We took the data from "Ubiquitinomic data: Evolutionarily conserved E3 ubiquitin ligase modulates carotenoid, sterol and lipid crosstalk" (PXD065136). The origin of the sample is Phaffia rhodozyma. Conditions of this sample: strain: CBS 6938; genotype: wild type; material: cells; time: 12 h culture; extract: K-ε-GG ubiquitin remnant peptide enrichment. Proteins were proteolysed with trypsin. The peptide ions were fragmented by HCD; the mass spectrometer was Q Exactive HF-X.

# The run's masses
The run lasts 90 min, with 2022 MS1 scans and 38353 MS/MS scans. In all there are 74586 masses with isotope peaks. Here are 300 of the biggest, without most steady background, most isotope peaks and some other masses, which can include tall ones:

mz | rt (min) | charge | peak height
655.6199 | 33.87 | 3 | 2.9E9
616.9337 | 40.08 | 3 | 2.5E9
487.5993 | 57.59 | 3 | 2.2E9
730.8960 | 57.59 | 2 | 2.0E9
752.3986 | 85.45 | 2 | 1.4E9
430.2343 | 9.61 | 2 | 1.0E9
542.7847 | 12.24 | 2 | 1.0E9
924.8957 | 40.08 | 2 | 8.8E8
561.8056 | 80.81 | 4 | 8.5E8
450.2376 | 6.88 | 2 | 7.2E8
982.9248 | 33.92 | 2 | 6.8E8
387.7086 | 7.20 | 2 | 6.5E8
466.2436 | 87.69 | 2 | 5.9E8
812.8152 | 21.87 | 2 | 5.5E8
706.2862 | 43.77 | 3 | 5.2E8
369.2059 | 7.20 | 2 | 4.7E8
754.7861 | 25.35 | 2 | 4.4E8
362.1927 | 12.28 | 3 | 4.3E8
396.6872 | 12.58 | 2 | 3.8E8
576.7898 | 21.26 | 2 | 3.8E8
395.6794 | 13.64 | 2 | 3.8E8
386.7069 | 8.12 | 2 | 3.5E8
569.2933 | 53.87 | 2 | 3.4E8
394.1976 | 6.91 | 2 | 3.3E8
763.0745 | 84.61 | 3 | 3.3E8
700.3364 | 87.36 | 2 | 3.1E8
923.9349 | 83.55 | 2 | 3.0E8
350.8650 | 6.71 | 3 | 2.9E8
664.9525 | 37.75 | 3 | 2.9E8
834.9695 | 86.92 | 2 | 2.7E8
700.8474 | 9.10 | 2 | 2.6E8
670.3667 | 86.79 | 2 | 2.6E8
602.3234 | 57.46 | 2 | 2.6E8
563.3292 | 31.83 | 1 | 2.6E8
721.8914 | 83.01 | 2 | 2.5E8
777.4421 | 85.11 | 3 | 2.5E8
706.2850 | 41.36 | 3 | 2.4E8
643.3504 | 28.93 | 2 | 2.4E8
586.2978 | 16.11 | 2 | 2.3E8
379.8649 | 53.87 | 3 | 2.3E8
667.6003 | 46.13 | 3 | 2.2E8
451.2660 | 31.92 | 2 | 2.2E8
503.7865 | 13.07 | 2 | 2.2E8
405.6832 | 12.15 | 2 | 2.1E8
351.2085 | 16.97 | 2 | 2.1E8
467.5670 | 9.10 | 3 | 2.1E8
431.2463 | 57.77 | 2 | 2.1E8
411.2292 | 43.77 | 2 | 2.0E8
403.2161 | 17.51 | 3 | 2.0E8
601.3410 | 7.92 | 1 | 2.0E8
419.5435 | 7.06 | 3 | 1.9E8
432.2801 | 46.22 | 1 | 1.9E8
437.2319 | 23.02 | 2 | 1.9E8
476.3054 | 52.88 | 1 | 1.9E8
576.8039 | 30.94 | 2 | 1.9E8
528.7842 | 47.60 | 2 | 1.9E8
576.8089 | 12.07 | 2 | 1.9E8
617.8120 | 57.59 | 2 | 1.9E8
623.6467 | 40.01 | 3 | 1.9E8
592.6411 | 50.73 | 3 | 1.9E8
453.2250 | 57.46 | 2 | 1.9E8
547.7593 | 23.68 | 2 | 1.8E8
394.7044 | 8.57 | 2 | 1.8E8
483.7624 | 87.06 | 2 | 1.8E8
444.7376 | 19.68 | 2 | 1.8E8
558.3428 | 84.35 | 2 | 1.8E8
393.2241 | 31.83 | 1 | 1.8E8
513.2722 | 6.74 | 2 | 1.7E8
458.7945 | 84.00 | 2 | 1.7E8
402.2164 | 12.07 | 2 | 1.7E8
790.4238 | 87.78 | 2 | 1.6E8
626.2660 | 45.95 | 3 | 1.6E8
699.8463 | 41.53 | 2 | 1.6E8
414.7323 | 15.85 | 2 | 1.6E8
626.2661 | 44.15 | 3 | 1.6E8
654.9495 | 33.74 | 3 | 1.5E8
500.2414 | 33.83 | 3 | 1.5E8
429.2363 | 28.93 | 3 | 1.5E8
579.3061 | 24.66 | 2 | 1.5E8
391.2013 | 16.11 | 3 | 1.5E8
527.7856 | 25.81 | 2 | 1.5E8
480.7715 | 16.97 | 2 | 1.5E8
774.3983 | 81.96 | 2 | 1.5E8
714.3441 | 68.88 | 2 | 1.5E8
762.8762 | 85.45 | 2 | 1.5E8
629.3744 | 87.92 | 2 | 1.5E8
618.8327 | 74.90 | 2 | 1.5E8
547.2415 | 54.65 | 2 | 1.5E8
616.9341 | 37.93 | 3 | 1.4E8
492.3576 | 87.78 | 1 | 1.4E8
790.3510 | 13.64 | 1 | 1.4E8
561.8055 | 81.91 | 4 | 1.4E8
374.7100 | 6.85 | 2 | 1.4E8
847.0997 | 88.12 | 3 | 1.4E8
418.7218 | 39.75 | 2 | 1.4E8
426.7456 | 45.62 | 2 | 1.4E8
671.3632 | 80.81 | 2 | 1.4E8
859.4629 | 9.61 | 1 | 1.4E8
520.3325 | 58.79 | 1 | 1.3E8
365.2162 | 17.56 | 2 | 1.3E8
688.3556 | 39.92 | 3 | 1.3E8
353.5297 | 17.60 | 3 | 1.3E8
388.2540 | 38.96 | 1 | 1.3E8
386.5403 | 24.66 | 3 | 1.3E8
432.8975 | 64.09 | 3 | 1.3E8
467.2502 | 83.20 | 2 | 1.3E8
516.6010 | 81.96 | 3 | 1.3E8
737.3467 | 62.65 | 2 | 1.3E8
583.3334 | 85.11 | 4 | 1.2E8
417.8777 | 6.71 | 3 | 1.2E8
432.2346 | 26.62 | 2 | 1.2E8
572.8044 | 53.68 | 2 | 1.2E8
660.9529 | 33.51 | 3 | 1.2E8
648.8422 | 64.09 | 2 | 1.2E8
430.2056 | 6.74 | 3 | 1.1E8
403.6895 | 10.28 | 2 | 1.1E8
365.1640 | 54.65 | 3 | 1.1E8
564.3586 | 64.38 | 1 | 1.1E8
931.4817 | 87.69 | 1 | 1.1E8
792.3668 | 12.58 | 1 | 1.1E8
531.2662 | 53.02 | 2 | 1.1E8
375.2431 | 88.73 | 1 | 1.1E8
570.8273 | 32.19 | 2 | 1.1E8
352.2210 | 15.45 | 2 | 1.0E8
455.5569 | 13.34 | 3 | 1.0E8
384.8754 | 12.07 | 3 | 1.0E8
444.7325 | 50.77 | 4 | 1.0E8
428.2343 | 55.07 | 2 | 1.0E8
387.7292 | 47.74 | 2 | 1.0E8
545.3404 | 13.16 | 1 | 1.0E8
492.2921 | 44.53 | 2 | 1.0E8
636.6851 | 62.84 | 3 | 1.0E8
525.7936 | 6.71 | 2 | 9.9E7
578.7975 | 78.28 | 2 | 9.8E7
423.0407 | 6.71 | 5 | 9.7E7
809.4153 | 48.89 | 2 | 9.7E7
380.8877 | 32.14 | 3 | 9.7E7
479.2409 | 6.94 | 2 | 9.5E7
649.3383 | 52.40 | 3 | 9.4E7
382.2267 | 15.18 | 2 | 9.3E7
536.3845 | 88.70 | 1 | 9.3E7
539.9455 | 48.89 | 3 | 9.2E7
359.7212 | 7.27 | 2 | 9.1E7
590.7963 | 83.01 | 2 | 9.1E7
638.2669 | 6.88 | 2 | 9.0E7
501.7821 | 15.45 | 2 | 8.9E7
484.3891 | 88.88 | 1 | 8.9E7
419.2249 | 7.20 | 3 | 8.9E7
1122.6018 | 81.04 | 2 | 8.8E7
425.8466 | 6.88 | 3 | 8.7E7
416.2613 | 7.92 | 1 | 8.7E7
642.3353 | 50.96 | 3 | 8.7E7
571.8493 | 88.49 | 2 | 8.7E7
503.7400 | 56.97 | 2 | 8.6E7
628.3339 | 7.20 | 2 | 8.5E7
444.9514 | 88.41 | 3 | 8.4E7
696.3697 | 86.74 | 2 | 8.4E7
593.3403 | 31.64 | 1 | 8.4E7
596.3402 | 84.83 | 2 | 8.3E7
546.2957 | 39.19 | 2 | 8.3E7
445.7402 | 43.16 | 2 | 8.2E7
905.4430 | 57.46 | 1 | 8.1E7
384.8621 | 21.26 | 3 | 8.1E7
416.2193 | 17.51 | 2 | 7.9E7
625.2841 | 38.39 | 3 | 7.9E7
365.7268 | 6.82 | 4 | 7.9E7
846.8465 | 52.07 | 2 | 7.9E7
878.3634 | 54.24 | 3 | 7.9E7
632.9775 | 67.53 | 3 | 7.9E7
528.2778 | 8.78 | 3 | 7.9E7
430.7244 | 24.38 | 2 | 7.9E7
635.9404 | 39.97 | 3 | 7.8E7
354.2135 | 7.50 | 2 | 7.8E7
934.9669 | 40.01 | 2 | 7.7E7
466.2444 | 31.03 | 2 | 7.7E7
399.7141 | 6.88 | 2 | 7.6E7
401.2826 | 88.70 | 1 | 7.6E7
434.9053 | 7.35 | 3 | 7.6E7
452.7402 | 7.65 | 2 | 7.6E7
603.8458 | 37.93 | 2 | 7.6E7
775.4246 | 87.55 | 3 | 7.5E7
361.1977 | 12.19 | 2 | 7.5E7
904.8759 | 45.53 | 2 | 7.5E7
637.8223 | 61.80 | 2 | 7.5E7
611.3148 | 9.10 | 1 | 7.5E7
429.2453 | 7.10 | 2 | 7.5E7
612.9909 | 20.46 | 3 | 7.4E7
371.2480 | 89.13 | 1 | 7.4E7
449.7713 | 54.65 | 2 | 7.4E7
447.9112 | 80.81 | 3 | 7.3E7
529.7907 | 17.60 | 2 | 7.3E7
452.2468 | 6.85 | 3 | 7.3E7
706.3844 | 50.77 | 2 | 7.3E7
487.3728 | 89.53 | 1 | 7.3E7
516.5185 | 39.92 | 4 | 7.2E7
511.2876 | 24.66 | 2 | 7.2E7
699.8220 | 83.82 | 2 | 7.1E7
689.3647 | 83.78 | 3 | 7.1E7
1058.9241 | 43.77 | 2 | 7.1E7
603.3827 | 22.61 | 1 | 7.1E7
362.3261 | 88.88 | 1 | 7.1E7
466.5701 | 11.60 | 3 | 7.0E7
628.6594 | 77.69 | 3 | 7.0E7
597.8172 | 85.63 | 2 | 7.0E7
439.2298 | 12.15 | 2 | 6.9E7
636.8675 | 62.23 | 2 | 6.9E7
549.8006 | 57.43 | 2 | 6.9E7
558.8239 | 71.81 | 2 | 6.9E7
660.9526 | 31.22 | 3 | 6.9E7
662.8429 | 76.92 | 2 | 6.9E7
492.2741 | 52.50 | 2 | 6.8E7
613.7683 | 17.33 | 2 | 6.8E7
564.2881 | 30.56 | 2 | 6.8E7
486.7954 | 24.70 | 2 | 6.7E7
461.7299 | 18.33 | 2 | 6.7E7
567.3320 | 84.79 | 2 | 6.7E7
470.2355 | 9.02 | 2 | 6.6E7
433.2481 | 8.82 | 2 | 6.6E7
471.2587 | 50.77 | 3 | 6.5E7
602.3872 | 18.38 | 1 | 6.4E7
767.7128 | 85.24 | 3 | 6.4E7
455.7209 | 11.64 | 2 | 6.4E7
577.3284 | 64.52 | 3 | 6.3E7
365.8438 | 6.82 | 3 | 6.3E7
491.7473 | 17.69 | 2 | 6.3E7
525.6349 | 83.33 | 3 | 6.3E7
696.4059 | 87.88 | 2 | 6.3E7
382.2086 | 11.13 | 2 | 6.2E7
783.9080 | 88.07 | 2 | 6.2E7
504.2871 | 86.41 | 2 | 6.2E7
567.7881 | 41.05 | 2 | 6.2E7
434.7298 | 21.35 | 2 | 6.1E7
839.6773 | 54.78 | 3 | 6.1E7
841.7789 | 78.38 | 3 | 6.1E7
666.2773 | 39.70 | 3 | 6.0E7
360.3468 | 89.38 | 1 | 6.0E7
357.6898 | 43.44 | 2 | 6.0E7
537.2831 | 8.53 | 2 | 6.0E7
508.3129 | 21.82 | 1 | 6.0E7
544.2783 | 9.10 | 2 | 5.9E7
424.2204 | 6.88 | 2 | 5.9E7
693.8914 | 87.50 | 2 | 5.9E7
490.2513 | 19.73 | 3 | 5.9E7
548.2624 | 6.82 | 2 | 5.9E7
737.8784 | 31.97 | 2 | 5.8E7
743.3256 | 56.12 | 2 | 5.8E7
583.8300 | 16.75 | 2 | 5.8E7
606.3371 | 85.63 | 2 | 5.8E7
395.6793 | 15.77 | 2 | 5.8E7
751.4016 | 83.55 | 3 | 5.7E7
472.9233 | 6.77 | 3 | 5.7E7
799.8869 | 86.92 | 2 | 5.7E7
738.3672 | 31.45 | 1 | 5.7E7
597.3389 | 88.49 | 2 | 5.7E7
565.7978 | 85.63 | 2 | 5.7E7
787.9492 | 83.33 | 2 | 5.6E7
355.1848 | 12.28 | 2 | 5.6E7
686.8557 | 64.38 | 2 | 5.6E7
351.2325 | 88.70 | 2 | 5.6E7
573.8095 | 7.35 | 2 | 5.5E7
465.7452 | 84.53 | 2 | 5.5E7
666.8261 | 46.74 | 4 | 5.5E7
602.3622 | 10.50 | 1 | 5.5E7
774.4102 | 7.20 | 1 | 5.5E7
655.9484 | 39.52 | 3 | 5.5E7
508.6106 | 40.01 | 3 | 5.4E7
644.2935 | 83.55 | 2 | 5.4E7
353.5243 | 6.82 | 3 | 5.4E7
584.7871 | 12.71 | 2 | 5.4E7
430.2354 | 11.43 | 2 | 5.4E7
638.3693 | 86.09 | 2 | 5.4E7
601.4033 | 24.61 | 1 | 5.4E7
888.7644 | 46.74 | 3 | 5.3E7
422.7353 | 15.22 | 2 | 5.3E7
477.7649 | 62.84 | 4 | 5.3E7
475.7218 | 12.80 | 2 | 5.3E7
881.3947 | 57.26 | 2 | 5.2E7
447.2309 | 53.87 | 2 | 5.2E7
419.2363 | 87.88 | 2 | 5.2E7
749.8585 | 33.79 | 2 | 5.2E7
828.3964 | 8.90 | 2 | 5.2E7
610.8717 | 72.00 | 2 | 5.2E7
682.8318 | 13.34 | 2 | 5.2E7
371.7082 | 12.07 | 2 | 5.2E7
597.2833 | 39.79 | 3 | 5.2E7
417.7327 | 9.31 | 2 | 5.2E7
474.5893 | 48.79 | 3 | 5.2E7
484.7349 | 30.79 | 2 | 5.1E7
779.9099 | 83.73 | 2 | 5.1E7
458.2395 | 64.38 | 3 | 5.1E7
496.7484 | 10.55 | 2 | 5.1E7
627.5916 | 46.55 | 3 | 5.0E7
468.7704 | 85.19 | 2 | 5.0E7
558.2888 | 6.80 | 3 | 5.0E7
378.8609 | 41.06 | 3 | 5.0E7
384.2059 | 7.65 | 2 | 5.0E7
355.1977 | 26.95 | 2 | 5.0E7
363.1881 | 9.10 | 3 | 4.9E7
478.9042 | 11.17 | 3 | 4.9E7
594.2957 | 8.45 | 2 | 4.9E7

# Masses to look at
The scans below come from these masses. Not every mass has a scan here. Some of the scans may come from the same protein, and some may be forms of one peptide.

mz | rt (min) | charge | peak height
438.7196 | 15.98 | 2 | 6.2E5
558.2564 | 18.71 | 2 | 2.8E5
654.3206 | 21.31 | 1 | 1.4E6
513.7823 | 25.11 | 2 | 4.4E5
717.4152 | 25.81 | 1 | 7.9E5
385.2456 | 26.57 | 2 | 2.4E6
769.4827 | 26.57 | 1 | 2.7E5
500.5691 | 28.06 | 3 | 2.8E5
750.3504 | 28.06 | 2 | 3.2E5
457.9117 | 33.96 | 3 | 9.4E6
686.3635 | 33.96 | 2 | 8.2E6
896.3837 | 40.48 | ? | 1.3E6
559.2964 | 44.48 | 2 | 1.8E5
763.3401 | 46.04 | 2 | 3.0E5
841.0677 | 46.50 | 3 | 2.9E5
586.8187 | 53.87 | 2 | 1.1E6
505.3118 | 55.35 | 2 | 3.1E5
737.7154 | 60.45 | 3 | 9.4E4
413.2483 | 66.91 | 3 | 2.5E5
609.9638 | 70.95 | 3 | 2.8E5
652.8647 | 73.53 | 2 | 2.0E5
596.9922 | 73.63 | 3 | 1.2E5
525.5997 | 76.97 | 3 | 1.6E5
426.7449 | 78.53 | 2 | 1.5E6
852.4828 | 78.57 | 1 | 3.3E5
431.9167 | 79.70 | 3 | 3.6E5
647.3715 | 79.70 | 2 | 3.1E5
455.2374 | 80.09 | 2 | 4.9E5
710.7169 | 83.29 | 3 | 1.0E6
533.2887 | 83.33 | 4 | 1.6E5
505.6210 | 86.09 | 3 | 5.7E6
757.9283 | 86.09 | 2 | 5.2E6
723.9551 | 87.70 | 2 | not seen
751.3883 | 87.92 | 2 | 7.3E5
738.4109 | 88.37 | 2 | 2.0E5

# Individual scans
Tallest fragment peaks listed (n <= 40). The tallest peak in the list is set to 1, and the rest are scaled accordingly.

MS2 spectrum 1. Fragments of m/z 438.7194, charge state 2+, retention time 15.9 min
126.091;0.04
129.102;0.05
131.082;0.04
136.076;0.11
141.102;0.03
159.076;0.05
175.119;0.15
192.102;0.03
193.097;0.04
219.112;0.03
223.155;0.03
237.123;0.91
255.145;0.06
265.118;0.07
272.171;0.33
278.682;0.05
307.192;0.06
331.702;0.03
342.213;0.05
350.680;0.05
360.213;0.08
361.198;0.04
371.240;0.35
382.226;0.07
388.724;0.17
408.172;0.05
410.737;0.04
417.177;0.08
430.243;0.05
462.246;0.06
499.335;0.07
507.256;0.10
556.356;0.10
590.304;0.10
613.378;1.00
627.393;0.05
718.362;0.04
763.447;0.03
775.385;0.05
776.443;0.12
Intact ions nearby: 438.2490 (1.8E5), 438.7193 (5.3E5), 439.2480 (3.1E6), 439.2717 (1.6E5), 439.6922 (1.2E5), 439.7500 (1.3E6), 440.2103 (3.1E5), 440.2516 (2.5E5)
Proposed sequence: TGQQTWR [0.90]
Protein: alpha-1,2-Mannosidase (A0A0F7SNW2, Phaffia rhodozyma)
Annotation:
ion	m/z
y1	175.119
y4	590.304
y3	462.246
b2	159.076
y6	775.385
y5-H2O^2	350.680
y2	361.198
a2	131.082
y5	718.362

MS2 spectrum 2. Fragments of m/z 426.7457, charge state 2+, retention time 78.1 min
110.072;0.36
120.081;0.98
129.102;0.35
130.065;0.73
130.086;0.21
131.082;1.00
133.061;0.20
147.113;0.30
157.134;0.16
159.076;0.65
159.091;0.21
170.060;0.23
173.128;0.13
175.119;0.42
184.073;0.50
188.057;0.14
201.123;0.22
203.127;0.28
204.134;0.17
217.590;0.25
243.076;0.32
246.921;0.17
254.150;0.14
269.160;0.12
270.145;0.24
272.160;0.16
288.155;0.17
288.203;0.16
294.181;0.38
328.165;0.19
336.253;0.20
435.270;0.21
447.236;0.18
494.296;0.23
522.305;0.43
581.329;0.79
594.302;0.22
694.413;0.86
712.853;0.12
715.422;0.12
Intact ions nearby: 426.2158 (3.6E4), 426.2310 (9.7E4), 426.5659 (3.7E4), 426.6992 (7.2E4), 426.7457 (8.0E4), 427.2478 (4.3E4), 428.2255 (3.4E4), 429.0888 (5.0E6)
Proposed sequence: SALSSLFK [0.99]
Protein: Karyopherin (Importin) beta 3 (A0A0F7SUH8, Phaffia rhodozyma)
Annotation:
ion	m/z
a2	131.082
Imm-F	120.081
y6	694.413
y5	581.329
b2	159.076
y2	294.181
y1-H2O	129.102
y1	147.113
internal LSS-H2O	270.145
y4	494.296
internal LS	201.123
y1-NH3	130.086
internal LSS	288.155
b3	272.160
b3-H2O	254.150
internal LS-CO	173.128

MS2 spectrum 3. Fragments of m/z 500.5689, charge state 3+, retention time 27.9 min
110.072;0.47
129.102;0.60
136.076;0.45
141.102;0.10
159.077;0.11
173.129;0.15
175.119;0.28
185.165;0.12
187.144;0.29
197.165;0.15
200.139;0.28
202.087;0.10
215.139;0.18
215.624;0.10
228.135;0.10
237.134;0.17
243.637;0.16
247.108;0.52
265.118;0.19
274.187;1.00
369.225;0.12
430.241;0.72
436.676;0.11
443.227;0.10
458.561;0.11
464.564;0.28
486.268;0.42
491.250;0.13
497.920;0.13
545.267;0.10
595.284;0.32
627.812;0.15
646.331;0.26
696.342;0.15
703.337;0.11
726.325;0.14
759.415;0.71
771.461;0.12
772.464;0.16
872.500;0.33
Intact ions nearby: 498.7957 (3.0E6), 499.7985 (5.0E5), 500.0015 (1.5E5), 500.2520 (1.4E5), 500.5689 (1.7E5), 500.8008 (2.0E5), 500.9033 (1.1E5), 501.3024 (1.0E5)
Proposed sequence: HIQTDMASADPSAR [0.90]
Protein: Karyopherin (Importin) beta 3 (A0A0F7SUH8, Phaffia rhodozyma)
Annotation:
ion	m/z
y4	430.241
Imm-H	110.072
b5	595.284
y1	175.119
b6	726.325
y7	703.337
y4^2	215.624
y5	545.267
Probably mixed in: KILYNPPR, 2+, precursor 500.80. Ions: y3 369.225, y5 646.331, y6 759.415, y7 872.500

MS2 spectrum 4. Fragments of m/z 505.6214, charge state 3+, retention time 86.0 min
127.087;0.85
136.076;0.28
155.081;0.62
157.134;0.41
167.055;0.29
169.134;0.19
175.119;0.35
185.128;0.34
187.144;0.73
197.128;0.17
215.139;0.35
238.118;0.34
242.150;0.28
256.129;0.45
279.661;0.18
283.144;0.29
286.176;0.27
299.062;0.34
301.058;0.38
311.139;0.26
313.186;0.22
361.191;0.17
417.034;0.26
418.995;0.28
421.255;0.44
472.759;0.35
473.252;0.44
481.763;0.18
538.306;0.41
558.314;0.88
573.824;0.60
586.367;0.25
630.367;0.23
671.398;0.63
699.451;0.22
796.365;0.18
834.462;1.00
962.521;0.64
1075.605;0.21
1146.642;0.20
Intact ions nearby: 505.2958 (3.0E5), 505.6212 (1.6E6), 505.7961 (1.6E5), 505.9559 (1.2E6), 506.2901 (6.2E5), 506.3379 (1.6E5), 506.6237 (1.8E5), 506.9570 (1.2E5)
Proposed sequence: GPTLALQYLHFVR [0.99]
Protein: Uncharacterized protein (A0A0F7SPL7, Phaffia rhodozyma)
Annotation:
ion	m/z
y6	834.462
y4	558.314
a2	127.087
internal TL-CO	187.144
y7	962.521
y5	671.398
b2	155.081
y9^2	573.824
b3	256.129
y3	421.255
y7-NH3^2	473.252
y8^2	538.306
internal LA-CO	157.134
y1	175.119
internal TL	215.139
b3-H2O	238.118
internal LA	185.128
internal LQ	242.150
Imm-Y	136.076
internal TLA	286.176
y10^2	630.367
internal ALQ	313.186
y8	1075.605
y9	1146.642
y4^2	279.661
y7^2	481.763
internal TL-H2O	197.128

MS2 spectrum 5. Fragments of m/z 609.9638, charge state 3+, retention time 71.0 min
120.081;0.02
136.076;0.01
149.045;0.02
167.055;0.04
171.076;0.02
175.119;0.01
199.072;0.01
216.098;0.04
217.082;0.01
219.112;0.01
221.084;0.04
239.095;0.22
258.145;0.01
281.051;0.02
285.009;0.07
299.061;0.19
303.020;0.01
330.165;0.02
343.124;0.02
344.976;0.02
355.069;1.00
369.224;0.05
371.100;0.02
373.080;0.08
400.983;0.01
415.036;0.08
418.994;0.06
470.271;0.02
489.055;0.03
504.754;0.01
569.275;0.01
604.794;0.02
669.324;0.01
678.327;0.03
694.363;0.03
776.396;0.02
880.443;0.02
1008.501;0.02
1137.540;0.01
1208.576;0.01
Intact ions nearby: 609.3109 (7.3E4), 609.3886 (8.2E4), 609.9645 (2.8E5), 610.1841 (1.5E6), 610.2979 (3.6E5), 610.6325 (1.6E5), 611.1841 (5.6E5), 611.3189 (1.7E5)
Proposed sequence: TNSGIFAEGAWSHTPPR [0.90]
Protein: Uncharacterized protein (A0A0F7SJJ2, Phaffia rhodozyma)
Annotation:
ion	m/z
y3	369.224
b2	216.098
y12^2	678.327
y6	694.363
y9	1008.501
Imm-F	120.081
y7	880.443
b4-NH3	343.124
y11^2	604.794
y4	470.271
y10	1137.540
y11	1208.576
y9^2	504.754
y10^2	569.275
y1	175.119
y12-H2O^2	669.324
b2-NH3	199.072

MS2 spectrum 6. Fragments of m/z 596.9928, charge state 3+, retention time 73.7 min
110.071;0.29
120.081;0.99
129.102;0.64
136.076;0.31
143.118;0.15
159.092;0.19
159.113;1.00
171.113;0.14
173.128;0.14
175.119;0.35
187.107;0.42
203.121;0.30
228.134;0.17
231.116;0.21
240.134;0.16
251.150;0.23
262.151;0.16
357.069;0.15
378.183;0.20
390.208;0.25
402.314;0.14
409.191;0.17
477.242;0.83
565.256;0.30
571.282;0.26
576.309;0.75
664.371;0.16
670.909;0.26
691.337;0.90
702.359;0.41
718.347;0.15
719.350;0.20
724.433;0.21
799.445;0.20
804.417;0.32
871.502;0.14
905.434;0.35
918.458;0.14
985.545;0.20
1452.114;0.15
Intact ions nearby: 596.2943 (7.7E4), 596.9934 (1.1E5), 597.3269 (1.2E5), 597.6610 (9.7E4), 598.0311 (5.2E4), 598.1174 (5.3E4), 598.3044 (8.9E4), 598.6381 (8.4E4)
Proposed sequence: SVGLKPAAFNLDVSSQR [0.99]
Protein: Uncharacterized protein (A0A0F7SJJ2, Phaffia rhodozyma)
Annotation:
ion	m/z
a2	159.113
Imm-F	120.081
y6	691.337
y4	477.242
y5	576.309
b2	187.107
y1	175.119
y7	804.417
y3	390.208
b8	724.433
b10	985.545
internal NL	228.134
internal PAA	240.134
internal GL-CO	143.118
b9	871.502
y8	918.458
internal GL	171.113

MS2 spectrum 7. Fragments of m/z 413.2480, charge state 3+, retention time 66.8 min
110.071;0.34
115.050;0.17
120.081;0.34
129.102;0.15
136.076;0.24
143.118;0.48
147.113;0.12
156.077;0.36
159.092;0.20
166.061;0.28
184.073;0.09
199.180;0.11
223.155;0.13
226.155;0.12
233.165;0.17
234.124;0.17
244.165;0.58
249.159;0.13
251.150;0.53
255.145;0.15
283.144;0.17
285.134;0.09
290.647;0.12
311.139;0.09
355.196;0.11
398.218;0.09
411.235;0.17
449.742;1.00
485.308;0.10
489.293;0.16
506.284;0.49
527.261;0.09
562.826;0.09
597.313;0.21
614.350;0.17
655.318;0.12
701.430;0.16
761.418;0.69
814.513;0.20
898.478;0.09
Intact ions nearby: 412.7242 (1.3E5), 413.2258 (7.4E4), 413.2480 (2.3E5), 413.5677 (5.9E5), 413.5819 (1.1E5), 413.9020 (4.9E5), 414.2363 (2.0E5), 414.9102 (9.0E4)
Proposed sequence: IFYLIRPTSK [0.99]
Protein: JmjC domain-containing histone demethylation protein 1 (A0A0F7SRF5, Phaffia rhodozyma)
Annotation:
ion	m/z
Imm-F	120.081
Imm-Y	136.076
y7	814.513
a2	233.165
y8^2	489.293
y6	701.430
y1-H2O	129.102
y1	147.113
y9^2	562.826
Probably mixed in: GGIIHFEIQPK, 3+, precursor 413.57. Ions: b2 115.050, y2 244.165, y4 485.308, y5 614.350, y6 761.418, y7 898.478

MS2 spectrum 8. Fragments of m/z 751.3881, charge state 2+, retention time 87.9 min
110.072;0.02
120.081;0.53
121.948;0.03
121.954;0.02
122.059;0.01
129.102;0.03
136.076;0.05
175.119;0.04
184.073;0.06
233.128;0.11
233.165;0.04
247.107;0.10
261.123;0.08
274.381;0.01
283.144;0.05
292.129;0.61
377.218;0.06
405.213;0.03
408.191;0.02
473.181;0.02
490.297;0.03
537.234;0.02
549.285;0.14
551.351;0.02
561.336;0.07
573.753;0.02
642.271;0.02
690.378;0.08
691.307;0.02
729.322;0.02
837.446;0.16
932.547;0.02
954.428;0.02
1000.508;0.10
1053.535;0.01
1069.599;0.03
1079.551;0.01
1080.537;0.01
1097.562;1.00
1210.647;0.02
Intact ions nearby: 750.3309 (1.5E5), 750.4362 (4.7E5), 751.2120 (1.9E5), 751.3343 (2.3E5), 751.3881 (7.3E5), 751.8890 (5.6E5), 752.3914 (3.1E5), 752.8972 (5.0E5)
Proposed sequence: SGFIPYFEATITR [0.99]
Protein: Karyopherin (Importin) beta 3 (A0A0F7SUH8, Phaffia rhodozyma)
Annotation:
ion	m/z
y9	1097.562
b3	292.129
Imm-F	120.081
y7	837.446
y9^2	549.285
internal PY-CO	233.128
y8	1000.508
internal PY	261.123
y6	690.378
y5	561.336
a4	377.218
Imm-Y	136.076
y1	175.119
b4	405.213
y4	490.297
y10	1210.647
internal PYF	408.191
internal PYFE	537.234
y9-NH3	1080.537
y9-H2O	1079.551

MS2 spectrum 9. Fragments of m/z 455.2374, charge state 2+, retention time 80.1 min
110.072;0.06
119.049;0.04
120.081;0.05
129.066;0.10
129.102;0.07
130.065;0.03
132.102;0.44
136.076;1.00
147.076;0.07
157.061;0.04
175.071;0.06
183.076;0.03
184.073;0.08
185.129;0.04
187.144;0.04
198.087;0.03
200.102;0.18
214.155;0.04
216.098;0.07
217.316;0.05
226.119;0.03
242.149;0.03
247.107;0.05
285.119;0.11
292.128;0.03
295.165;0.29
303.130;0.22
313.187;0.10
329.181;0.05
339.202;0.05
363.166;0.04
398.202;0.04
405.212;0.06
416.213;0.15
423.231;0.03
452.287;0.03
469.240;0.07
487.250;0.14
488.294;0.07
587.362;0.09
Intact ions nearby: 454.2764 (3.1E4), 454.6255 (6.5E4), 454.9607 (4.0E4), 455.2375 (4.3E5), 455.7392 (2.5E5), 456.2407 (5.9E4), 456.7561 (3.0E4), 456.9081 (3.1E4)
Proposed sequence: SSQLAQYL [0.99]
Protein: Karyopherin (Importin) beta 3 (A0A0F7SUH8, Phaffia rhodozyma)
Annotation:
ion	m/z
Imm-Y	136.076
y1	132.102
y2	295.165
b3	303.130
internal AQ	200.102
b4	416.213
b5	487.250
b3-H2O	285.119
internal QLA	313.187
a2	147.076
b5-H2O	469.240
internal SQ	216.098
b2	175.071
y3-H2O	405.212
internal SQL	329.181
internal AQY	363.166
internal QL-CO	214.155
b2-H2O	157.061
internal LA	185.129
b4-H2O	398.202
internal QY	292.128
internal SQ-H2O	198.087
internal QL	242.149

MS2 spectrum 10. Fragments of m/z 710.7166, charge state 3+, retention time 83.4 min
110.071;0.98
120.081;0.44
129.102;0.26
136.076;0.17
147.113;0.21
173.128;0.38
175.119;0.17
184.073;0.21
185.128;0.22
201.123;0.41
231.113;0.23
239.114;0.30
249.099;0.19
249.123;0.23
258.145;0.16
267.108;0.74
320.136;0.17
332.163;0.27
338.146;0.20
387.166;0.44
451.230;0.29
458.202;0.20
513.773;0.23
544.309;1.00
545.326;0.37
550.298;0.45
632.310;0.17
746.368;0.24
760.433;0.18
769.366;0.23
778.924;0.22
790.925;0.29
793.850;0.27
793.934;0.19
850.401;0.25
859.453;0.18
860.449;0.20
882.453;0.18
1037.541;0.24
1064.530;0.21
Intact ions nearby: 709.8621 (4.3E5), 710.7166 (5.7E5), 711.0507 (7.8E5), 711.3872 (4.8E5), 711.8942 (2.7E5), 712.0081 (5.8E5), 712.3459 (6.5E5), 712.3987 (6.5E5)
Proposed sequence: HEAIVPILFNHISDPATQK [0.99]
Protein: Karyopherin (Importin) beta 3 (A0A0F7SUH8, Phaffia rhodozyma)
Annotation:
ion	m/z
y5	544.309
Imm-H	110.071
b2	267.108
b5	550.298
Imm-F	120.081
internal IS	201.123
internal IS-CO	173.128
a2	239.114
b4	451.230
y14^2	790.925
y1-H2O	129.102
y7	746.368
internal AI	185.128
y1	147.113
b3	338.146
b2-H2O	249.099
y8	859.453
b7	760.433
b3-H2O	320.136
y2-NH3	258.145

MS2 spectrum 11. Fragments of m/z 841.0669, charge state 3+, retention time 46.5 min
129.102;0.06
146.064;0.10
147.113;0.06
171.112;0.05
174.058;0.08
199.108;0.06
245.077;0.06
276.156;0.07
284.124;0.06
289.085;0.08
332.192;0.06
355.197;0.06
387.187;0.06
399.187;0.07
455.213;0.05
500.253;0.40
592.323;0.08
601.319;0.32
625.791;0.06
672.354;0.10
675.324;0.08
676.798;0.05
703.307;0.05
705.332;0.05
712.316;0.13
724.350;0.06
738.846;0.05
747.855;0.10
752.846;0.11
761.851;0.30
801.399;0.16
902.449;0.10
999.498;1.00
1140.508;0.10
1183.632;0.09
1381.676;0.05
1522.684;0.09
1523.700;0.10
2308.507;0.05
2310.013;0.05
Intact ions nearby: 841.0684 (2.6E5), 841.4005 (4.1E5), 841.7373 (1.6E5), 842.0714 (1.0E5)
Proposed sequence: no peptide assigned

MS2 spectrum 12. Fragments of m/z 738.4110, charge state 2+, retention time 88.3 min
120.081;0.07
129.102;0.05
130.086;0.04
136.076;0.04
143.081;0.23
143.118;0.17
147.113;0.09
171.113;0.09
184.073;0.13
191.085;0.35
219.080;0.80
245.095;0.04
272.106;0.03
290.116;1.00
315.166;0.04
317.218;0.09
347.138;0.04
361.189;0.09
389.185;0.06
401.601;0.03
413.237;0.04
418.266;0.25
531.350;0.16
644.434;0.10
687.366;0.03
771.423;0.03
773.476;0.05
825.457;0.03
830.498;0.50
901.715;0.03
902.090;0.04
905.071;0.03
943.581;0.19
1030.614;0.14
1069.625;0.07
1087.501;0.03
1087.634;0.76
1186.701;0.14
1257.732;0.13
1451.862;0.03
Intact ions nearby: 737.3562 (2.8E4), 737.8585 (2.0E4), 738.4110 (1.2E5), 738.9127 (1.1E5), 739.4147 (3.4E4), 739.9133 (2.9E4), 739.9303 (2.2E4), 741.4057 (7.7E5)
Proposed sequence: SMAVGSLGEIITGLK [0.99]
Protein: Karyopherin (Importin) beta 3 (A0A0F7SUH8, Phaffia rhodozyma)
Annotation:
ion	m/z
b3	290.116
b2	219.080
y11	1087.634
y8	830.498
a2	191.085
y4	418.266
y9	943.581
internal AV-CO	143.118
y5	531.350
y10	1030.614
y12	1186.701
y13	1257.732
y6	644.434
a4	361.189
internal AV	171.113
y3	317.218
y1	147.113
y11-H2O	1069.625
b4	389.185
y7	773.476
y1-H2O	129.102
internal LGEI	413.237
y1-NH3	130.086
internal AVGS	315.166
b3-H2O	272.106

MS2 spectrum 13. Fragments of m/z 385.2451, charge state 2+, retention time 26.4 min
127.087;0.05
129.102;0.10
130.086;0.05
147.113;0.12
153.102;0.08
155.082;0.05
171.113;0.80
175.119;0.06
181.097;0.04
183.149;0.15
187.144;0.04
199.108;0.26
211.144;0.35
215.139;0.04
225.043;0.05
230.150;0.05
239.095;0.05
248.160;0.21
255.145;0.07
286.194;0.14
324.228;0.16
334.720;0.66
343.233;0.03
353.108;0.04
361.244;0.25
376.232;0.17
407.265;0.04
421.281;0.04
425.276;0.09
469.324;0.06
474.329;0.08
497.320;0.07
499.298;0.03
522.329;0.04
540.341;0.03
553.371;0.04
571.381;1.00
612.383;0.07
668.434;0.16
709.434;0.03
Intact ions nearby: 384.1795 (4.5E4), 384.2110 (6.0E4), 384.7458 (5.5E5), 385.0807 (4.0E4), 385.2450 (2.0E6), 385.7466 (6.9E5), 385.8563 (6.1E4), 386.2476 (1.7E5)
Proposed sequence: TPPIITK [0.99]
Protein: Uncharacterized protein (A0A0F7SPL7, Phaffia rhodozyma)
Annotation:
ion	m/z
y5	571.381
a2	171.113
y6^2	334.720
internal PI	211.144
b2	199.108
y3	361.244
y2	248.160
internal PII	324.228
y6	668.434
internal PI-CO	183.149
y5^2	286.194
y1	147.113
y1-H2O	129.102
internal PIIT	425.276
y4	474.329
y1-NH3	130.086
y2-H2O	230.150
internal PPII	421.281
internal IT	215.139
y5-H2O	553.371
b5	522.329
internal IT-CO	187.144
b2-H2O	181.097
y3-H2O	343.233

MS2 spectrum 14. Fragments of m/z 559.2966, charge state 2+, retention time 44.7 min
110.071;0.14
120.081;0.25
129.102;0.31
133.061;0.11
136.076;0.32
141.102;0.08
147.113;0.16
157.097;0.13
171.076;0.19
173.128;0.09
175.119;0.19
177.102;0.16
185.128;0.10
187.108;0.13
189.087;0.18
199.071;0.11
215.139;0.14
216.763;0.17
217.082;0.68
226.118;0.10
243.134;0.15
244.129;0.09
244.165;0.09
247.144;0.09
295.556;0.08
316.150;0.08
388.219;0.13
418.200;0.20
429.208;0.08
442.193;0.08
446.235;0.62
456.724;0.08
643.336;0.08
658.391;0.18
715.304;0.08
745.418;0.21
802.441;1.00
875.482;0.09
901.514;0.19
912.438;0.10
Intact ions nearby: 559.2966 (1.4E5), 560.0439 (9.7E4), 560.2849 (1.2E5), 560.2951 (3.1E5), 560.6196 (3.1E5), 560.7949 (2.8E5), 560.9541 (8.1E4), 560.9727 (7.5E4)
Proposed sequence: TDVGSVLPSSR [0.98]
Protein: Atp-binding cassette transporter (A0A0F7SMQ2, Phaffia rhodozyma)
Annotation:
ion	m/z
y8	802.441
b2	217.082
y4	446.235
internal VG-CO	129.102
y7	745.418
y9	901.514
y1	175.119
a2	189.087
y6	658.391
internal VG	157.097
internal SV	187.108
b2-H2O	199.071
internal VGS-H2O	226.118
internal VGS	244.129
b5-H2O	442.193
y4-NH3	429.208
b3	316.150

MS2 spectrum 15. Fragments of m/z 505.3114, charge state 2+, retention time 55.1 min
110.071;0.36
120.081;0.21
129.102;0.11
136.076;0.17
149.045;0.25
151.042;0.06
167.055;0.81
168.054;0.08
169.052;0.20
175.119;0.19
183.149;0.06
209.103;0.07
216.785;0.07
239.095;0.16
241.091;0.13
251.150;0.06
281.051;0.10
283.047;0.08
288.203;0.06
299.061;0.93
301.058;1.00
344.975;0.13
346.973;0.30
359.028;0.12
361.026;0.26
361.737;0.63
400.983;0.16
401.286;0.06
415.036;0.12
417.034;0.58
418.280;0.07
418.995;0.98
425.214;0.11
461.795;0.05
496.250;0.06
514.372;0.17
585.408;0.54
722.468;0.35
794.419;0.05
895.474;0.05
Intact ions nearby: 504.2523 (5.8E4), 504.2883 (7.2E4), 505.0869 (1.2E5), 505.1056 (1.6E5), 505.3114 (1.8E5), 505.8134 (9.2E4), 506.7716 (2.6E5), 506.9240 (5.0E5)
Proposed sequence: SSIHALLLR [0.99]
Protein: Atp-binding cassette transporter (A0A0F7SMQ2, Phaffia rhodozyma)
Annotation:
ion	m/z
y6^2	361.737
y5	585.408
Imm-H	110.071
y6	722.468
y1	175.119
y4	514.372
b4	425.214
y7^2	418.280
y3	401.286
y2	288.203
b5	496.250
y8^2	461.795

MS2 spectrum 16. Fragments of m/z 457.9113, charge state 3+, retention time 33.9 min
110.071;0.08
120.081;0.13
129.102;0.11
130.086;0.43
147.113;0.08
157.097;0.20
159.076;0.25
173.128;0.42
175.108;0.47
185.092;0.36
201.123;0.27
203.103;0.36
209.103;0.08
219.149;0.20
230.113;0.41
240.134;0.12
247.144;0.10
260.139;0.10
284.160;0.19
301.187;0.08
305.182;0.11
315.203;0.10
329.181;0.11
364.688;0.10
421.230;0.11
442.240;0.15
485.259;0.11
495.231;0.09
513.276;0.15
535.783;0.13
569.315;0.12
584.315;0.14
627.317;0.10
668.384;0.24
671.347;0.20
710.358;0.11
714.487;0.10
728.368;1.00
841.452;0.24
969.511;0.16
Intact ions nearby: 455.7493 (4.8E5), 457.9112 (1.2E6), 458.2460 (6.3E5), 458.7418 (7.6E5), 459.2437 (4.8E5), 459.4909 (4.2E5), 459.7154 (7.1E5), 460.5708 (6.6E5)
Proposed sequence: TTVTGAIGSAAHASK [0.99]
Protein: Karyopherin (Importin) beta 3 (A0A0F7SUH8, Phaffia rhodozyma)
Annotation:
ion	m/z
y8	728.368
a2	175.108
y1-NH3	130.086
internal TV-CO	173.128
internal TGA	230.113
b2-H2O	185.092
b2	203.103
internal TV	201.123
internal TG	159.076
y9	841.452
y7	671.347
b3-H2O	284.160
y11	969.511
y5	513.276
y4	442.240
y6	584.315
y12^2	535.783
y9^2	421.230
y1-H2O	129.102
y3	305.182
y8-H2O	710.358
internal VTGA	329.181
y11^2	485.259
y8^2	364.688
internal AH	209.103
Imm-H	110.071
y1	147.113

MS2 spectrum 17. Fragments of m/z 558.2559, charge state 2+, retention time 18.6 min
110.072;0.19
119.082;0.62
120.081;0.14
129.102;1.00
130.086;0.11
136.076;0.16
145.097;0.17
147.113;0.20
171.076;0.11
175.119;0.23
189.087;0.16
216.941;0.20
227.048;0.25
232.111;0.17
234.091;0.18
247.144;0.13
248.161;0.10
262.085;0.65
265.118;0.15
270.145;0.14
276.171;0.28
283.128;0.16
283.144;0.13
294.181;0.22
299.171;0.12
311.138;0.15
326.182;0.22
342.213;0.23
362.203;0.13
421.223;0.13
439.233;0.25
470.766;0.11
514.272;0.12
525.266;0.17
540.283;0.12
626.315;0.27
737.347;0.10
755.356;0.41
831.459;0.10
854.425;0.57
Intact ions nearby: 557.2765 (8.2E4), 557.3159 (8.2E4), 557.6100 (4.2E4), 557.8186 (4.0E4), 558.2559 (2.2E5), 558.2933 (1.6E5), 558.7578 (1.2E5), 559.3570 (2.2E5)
Proposed sequence: TC(cam)VETYNTK [0.99]
Protein: alpha-1,2-Mannosidase (A0A0F7SNW2, Phaffia rhodozyma)
Annotation:
ion	m/z
y1-H2O	129.102
b2	262.085
y7	854.425
y6	755.356
y5	626.315
y1	147.113
a2	234.091
y4	525.266
Imm-Y	136.076
y3	362.203
y1-NH3	130.086
y2	248.161
y6-H2O	737.347

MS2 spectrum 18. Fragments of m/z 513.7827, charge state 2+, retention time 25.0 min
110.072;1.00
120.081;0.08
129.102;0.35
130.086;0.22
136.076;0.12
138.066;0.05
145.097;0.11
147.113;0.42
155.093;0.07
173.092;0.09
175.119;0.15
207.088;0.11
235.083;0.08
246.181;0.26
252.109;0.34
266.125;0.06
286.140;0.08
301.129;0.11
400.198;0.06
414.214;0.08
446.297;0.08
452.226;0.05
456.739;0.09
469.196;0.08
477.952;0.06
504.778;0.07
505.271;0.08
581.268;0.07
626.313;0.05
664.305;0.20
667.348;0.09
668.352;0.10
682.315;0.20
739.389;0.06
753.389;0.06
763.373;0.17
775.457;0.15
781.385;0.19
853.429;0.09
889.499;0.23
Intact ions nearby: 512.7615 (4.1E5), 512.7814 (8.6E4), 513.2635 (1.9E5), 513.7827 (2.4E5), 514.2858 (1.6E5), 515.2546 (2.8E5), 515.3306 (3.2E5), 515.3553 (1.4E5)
Proposed sequence: HNSLETVVK [0.99]
Protein: Karyopherin (Importin) beta 3 (A0A0F7SUH8, Phaffia rhodozyma)
Annotation:
ion	m/z
Imm-H	110.072
y1	147.113
y1-H2O	129.102
b2	252.109
y2	246.181
y8	889.499
y1-NH3	130.086
b6-H2O	664.305
b6	682.315
b7	781.385
b7-H2O	763.373
y7	775.457
precursor-NH3^2	505.271
b2-NH3	235.083
y4	446.297
precursor-H2O^2	504.778
b5	581.268
a7	753.389
b4	452.226

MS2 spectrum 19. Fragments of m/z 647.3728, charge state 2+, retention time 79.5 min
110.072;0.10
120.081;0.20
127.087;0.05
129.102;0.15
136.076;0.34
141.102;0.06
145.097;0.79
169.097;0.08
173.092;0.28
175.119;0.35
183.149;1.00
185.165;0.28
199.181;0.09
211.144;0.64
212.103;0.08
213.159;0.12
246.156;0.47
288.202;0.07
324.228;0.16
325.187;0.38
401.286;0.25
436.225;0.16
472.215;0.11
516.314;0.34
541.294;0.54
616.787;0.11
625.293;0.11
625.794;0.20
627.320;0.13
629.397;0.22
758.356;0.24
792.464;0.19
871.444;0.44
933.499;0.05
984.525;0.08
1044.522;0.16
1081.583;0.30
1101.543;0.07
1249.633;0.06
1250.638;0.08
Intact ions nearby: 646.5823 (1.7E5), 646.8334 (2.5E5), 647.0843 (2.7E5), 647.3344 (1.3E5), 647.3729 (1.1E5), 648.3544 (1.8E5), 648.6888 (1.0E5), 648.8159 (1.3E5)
Proposed sequence: VLPILMSHIDR [0.95]
Protein: Karyopherin (Importin) beta 3 (A0A0F7SUH8, Phaffia rhodozyma)
Annotation:
ion	m/z
y9^2	541.294
y7	871.444
y1	175.119
y9	1081.583
a2	185.165
y6	758.356
internal LPI	324.228
y7^2	436.225
y5	627.320
b2	213.159
Imm-H	110.072
y8	984.525
Probably mixed in: TAPINPASSTEKHEEAQYLDLIR, 4+, precursor 646.58. Ions: b2 173.092, y2 288.202, y3 401.286, y4 516.314, y5 629.397, y6 792.464, y10 1249.633

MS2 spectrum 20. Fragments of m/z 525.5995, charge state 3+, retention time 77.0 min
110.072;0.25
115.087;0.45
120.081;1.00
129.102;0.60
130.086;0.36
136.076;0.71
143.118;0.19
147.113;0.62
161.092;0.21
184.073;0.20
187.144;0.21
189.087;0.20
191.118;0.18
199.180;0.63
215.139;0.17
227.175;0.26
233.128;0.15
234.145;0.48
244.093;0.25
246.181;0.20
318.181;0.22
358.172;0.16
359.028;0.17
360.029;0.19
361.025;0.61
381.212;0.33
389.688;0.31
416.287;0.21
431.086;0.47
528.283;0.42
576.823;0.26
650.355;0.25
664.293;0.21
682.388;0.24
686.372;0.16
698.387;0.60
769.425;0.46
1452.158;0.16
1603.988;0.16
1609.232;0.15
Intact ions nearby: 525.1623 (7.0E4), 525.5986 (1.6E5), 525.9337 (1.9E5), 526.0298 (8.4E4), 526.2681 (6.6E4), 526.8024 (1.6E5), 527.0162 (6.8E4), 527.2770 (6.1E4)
Proposed sequence: TSK(gg)DPYAGIFFSK [0.99]
Protein: Ubiquitin-conjugating enzyme (A0A0F7SFQ8, Phaffia rhodozyma)
Annotation:
ion	m/z
Imm-F	120.081
Imm-Y	136.076
y1	147.113
y6	698.387
y1-H2O	129.102
y2	234.145
y7	769.425
y4	528.283
y1-NH3	130.086
y3	381.212
internal GIF	318.181
a2	161.092
b2	189.087
internal K(gg)D	358.172

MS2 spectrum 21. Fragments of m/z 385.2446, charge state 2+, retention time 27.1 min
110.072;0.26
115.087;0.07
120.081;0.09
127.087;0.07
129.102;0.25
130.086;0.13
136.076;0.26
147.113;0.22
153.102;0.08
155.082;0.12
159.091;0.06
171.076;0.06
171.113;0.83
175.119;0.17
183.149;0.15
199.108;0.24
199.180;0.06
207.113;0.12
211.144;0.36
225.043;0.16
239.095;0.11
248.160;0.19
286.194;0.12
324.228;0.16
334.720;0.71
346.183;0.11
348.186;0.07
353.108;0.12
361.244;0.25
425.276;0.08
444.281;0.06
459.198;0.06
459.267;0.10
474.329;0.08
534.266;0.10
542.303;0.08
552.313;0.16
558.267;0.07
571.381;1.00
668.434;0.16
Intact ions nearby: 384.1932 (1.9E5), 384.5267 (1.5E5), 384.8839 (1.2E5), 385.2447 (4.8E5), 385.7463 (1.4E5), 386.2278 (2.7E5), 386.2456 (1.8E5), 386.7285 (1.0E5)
Same precursor as scan 13. The peaks in common include scan 13's y1, y2, y3, y4, y5, y5^2, y6 and y6^2.
Proposed sequence: TPPIITK [0.99]
Protein: Uncharacterized protein (A0A0F7SPL7, Phaffia rhodozyma)
Annotation:
ion	m/z
y5	571.381
a2	171.113
y6^2	334.720
internal PI	211.144
y1-H2O	129.102
y3	361.244
b2	199.108
y1	147.113
y2	248.160
internal PII	324.228
y6	668.434
internal PI-CO	183.149
y1-NH3	130.086
y5^2	286.194
internal PIIT	425.276
y4	474.329

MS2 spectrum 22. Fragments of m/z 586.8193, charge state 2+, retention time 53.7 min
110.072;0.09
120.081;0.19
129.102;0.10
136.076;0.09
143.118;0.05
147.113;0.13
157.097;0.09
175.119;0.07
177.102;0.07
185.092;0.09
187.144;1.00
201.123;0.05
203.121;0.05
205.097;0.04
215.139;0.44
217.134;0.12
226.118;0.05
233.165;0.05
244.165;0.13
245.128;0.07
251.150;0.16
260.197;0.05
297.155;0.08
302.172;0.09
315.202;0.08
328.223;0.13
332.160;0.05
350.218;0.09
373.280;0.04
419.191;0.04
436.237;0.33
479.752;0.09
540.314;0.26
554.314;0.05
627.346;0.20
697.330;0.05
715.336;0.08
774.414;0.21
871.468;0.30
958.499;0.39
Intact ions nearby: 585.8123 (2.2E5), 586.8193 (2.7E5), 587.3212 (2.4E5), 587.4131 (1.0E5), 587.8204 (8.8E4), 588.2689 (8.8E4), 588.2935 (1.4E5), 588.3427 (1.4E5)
Proposed sequence: TISPFSPQAPK [0.99]
Protein: Uncharacterized protein (A0A0F7SPL7, Phaffia rhodozyma)
Annotation:
ion	m/z
a2	187.144
b2	215.139
y9	958.499
y8^2	436.237
y8	871.468
y5	540.314
y7	774.414
y6	627.346
Imm-F	120.081
y1	147.113
y2	244.165
internal PF-CO	217.134
y1-H2O	129.102
internal SP	185.092
internal SP-CO	157.097
y9^2	479.752
b3	302.172
y3	315.202
internal PQA	297.155
internal PF	245.128
internal SPF	332.160
internal PQ	226.118
internal IS	201.123
internal SPFS	419.191

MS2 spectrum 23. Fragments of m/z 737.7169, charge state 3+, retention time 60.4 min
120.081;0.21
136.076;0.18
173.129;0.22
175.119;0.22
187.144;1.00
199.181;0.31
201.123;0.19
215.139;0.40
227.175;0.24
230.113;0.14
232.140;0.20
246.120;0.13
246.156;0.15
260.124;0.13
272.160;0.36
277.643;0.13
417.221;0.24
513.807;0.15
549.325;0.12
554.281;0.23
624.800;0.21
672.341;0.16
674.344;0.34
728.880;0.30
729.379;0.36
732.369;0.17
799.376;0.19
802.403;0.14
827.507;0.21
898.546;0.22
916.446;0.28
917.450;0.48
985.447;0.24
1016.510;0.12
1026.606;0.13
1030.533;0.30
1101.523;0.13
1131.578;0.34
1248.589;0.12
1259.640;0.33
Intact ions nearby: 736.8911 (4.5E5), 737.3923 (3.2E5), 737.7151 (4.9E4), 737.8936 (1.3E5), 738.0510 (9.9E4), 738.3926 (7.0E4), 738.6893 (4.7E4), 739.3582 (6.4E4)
Proposed sequence: TVLRPLFAQAEGESSAHGQGR [0.99]
Protein: Karyopherin (Importin) beta 3 (A0A0F7SUH8, Phaffia rhodozyma)
Annotation:
ion	m/z
b18-H2O^2	917.450
y10	985.447
y4	417.221
y5	554.281
y1	175.119
a2	173.129
b8	898.546
Imm-F	120.081
b7	827.507
y2	232.140
b2	201.123
y8	799.376
b9^2	513.807
b9	1026.606
y5^2	277.643
b10^2	549.325

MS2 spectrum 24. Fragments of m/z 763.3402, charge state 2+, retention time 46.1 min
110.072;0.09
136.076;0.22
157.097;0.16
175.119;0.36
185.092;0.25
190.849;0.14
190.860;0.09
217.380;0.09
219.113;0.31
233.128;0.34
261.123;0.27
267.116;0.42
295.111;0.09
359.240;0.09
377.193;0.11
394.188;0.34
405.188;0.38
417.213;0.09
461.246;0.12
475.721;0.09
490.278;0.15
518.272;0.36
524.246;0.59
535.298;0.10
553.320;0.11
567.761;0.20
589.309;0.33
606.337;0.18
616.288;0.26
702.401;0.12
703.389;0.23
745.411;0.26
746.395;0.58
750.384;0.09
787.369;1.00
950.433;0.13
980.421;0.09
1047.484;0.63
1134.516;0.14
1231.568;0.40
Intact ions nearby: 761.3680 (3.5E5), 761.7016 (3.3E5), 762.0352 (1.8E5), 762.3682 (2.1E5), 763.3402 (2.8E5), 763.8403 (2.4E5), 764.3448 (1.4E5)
Proposed sequence: unidentified

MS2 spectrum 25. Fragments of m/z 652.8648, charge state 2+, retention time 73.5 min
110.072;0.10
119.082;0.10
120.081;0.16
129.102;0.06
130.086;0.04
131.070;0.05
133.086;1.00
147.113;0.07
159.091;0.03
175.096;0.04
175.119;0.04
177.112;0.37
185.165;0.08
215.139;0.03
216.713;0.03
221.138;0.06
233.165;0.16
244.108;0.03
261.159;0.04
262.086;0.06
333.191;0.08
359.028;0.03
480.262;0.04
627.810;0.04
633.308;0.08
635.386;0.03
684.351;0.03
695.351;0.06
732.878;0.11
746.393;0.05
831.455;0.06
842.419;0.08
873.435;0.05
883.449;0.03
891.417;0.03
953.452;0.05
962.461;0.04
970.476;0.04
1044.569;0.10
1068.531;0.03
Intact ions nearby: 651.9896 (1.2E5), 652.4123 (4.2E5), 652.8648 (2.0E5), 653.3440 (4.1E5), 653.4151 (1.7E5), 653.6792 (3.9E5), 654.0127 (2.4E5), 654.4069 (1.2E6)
Proposed sequence: LFGGVNSGIAIEK [0.90]
Protein: Karyopherin (Importin) beta 3 (A0A0F7SUH8, Phaffia rhodozyma)
Annotation:
ion	m/z
Imm-F	120.081
a2	233.165
y11	1044.569
y1	147.113
y8	831.455
y1-H2O	129.102
b2	261.159
y1-NH3	130.086
Probably mixed in: LVGSHPLWGQHLWNSAR, 3+, precursor 653.34. Ions: y1 175.119, y5 633.308, y6 746.393, y7 883.449, y9 1068.531

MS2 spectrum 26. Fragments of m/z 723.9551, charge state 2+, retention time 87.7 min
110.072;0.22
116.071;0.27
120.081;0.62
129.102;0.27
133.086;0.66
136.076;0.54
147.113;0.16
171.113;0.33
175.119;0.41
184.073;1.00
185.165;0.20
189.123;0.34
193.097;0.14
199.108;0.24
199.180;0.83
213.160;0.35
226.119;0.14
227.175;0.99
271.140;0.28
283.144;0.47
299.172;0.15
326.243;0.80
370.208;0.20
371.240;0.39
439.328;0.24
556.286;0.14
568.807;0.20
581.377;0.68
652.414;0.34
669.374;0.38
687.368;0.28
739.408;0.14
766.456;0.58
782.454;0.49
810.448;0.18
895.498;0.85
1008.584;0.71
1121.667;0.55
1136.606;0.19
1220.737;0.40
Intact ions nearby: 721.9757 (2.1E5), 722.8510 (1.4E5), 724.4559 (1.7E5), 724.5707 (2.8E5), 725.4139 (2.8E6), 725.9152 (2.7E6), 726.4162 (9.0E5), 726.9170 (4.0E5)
Proposed sequence: LIVLLENAPLPVR [0.99]
Protein: Karyopherin (Importin) beta 3 (A0A0F7SUH8, Phaffia rhodozyma)
Annotation:
ion	m/z
b2	227.175
y8	895.498
a2	199.180
b3	326.243
y9	1008.584
y5	581.377
y7	766.456
y10	1121.667
y1	175.119
y11	1220.737
y3	371.240
internal IV	213.160
y6	652.414
b4	439.328
internal IV-CO	185.165

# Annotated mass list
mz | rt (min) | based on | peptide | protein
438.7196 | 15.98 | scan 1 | TGQQTWR | alpha-1,2-Mannosidase (A0A0F7SNW2)
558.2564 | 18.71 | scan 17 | TC(cam)VETYNTK | alpha-1,2-Mannosidase (A0A0F7SNW2)
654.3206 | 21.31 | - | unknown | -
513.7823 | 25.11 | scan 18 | HNSLETVVK | Karyopherin (Importin) beta 3 (A0A0F7SUH8)
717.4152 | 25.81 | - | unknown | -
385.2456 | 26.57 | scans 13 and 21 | TPPIITK | Uncharacterized protein (A0A0F7SPL7)
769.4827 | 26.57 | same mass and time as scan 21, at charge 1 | TPPIITK | Uncharacterized protein (A0A0F7SPL7)
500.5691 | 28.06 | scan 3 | HIQTDMASADPSAR | Karyopherin (Importin) beta 3 (A0A0F7SUH8)
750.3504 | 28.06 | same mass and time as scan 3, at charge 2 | HIQTDMASADPSAR | Karyopherin (Importin) beta 3 (A0A0F7SUH8)
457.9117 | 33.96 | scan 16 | TTVTGAIGSAAHASK | Karyopherin (Importin) beta 3 (A0A0F7SUH8)
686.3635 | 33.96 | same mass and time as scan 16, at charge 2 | TTVTGAIGSAAHASK | Karyopherin (Importin) beta 3 (A0A0F7SUH8)
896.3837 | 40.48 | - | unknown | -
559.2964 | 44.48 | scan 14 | TDVGSVLPSSR | Atp-binding cassette transporter (A0A0F7SMQ2)
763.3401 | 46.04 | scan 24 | unknown | -
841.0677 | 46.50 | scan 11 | unknown | -
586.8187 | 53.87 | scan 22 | TISPFSPQAPK | Uncharacterized protein (A0A0F7SPL7)
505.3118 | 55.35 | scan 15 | SSIHALLLR | Atp-binding cassette transporter (A0A0F7SMQ2)
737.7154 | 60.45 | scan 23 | TVLRPLFAQAEGESSAHGQGR | Karyopherin (Importin) beta 3 (A0A0F7SUH8)
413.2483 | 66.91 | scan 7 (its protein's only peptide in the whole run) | IFYLIRPTSK | JmjC domain-containing histone demethylation protein 1 (A0A0F7SRF5) (rests on one peptide)
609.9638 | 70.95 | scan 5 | TNSGIFAEGAWSHTPPR | Uncharacterized protein (A0A0F7SJJ2)
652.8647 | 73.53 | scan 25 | LFGGVNSGIAIEK | Karyopherin (Importin) beta 3 (A0A0F7SUH8)
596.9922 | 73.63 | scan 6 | SVGLKPAAFNLDVSSQR | Uncharacterized protein (A0A0F7SJJ2)
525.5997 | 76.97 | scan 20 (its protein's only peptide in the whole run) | TSK(gg)DPYAGIFFSK | Ubiquitin-conjugating enzyme (A0A0F7SFQ8) (rests on one peptide)
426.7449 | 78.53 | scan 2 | SALSSLFK | Karyopherin (Importin) beta 3 (A0A0F7SUH8)
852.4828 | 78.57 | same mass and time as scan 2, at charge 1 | SALSSLFK | Karyopherin (Importin) beta 3 (A0A0F7SUH8)
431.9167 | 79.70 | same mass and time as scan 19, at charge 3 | VLPILMSHIDR | Karyopherin (Importin) beta 3 (A0A0F7SUH8)
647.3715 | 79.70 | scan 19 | VLPILMSHIDR | Karyopherin (Importin) beta 3 (A0A0F7SUH8)
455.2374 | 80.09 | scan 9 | SSQLAQYL | Karyopherin (Importin) beta 3 (A0A0F7SUH8)
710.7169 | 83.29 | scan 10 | HEAIVPILFNHISDPATQK | Karyopherin (Importin) beta 3 (A0A0F7SUH8)
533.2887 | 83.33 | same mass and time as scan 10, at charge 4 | HEAIVPILFNHISDPATQK | Karyopherin (Importin) beta 3 (A0A0F7SUH8)
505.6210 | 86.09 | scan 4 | GPTLALQYLHFVR | Uncharacterized protein (A0A0F7SPL7)
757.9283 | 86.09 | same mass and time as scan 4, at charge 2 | GPTLALQYLHFVR | Uncharacterized protein (A0A0F7SPL7)
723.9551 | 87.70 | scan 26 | LIVLLENAPLPVR | Karyopherin (Importin) beta 3 (A0A0F7SUH8)
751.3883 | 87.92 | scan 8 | SGFIPYFEATITR | Karyopherin (Importin) beta 3 (A0A0F7SUH8)
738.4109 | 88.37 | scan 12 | SMAVGSLGEIITGLK | Karyopherin (Importin) beta 3 (A0A0F7SUH8)

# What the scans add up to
- Scans 1 and 17: 2 peptides of alpha-1,2-Mannosidase (A0A0F7SNW2, Phaffia rhodozyma). These scans cover residues 374-380 and 431-439 of its 586 residues.
- Scans 2, 3, 8, 9, 10, 12, 16, 18, 19, 23, 25 and 26: 12 peptides of Karyopherin (Importin) beta 3 (A0A0F7SUH8, Phaffia rhodozyma). These scans cover residues 89-97, 353-366, 429-447, 475-515, 665-677, 720-727, 886-900, 954-974, 1034-1044 and 1088-1095 of its 1095 residues.
- Scans 4, 13, 21 and 22: 3 peptides of Uncharacterized protein (A0A0F7SPL7, Phaffia rhodozyma). These scans cover residues 4-16, 18-28 and 39-45 of its 120 residues.
- Scans 5 and 6: 2 peptides of Uncharacterized protein (A0A0F7SJJ2, Phaffia rhodozyma). These scans cover residues 119-135 and 156-172 of its 221 residues.
- Scans 14 and 15: 2 peptides of Atp-binding cassette transporter (A0A0F7SMQ2, Phaffia rhodozyma). These scans cover residues 85-95 and 141-149 of its 389 residues.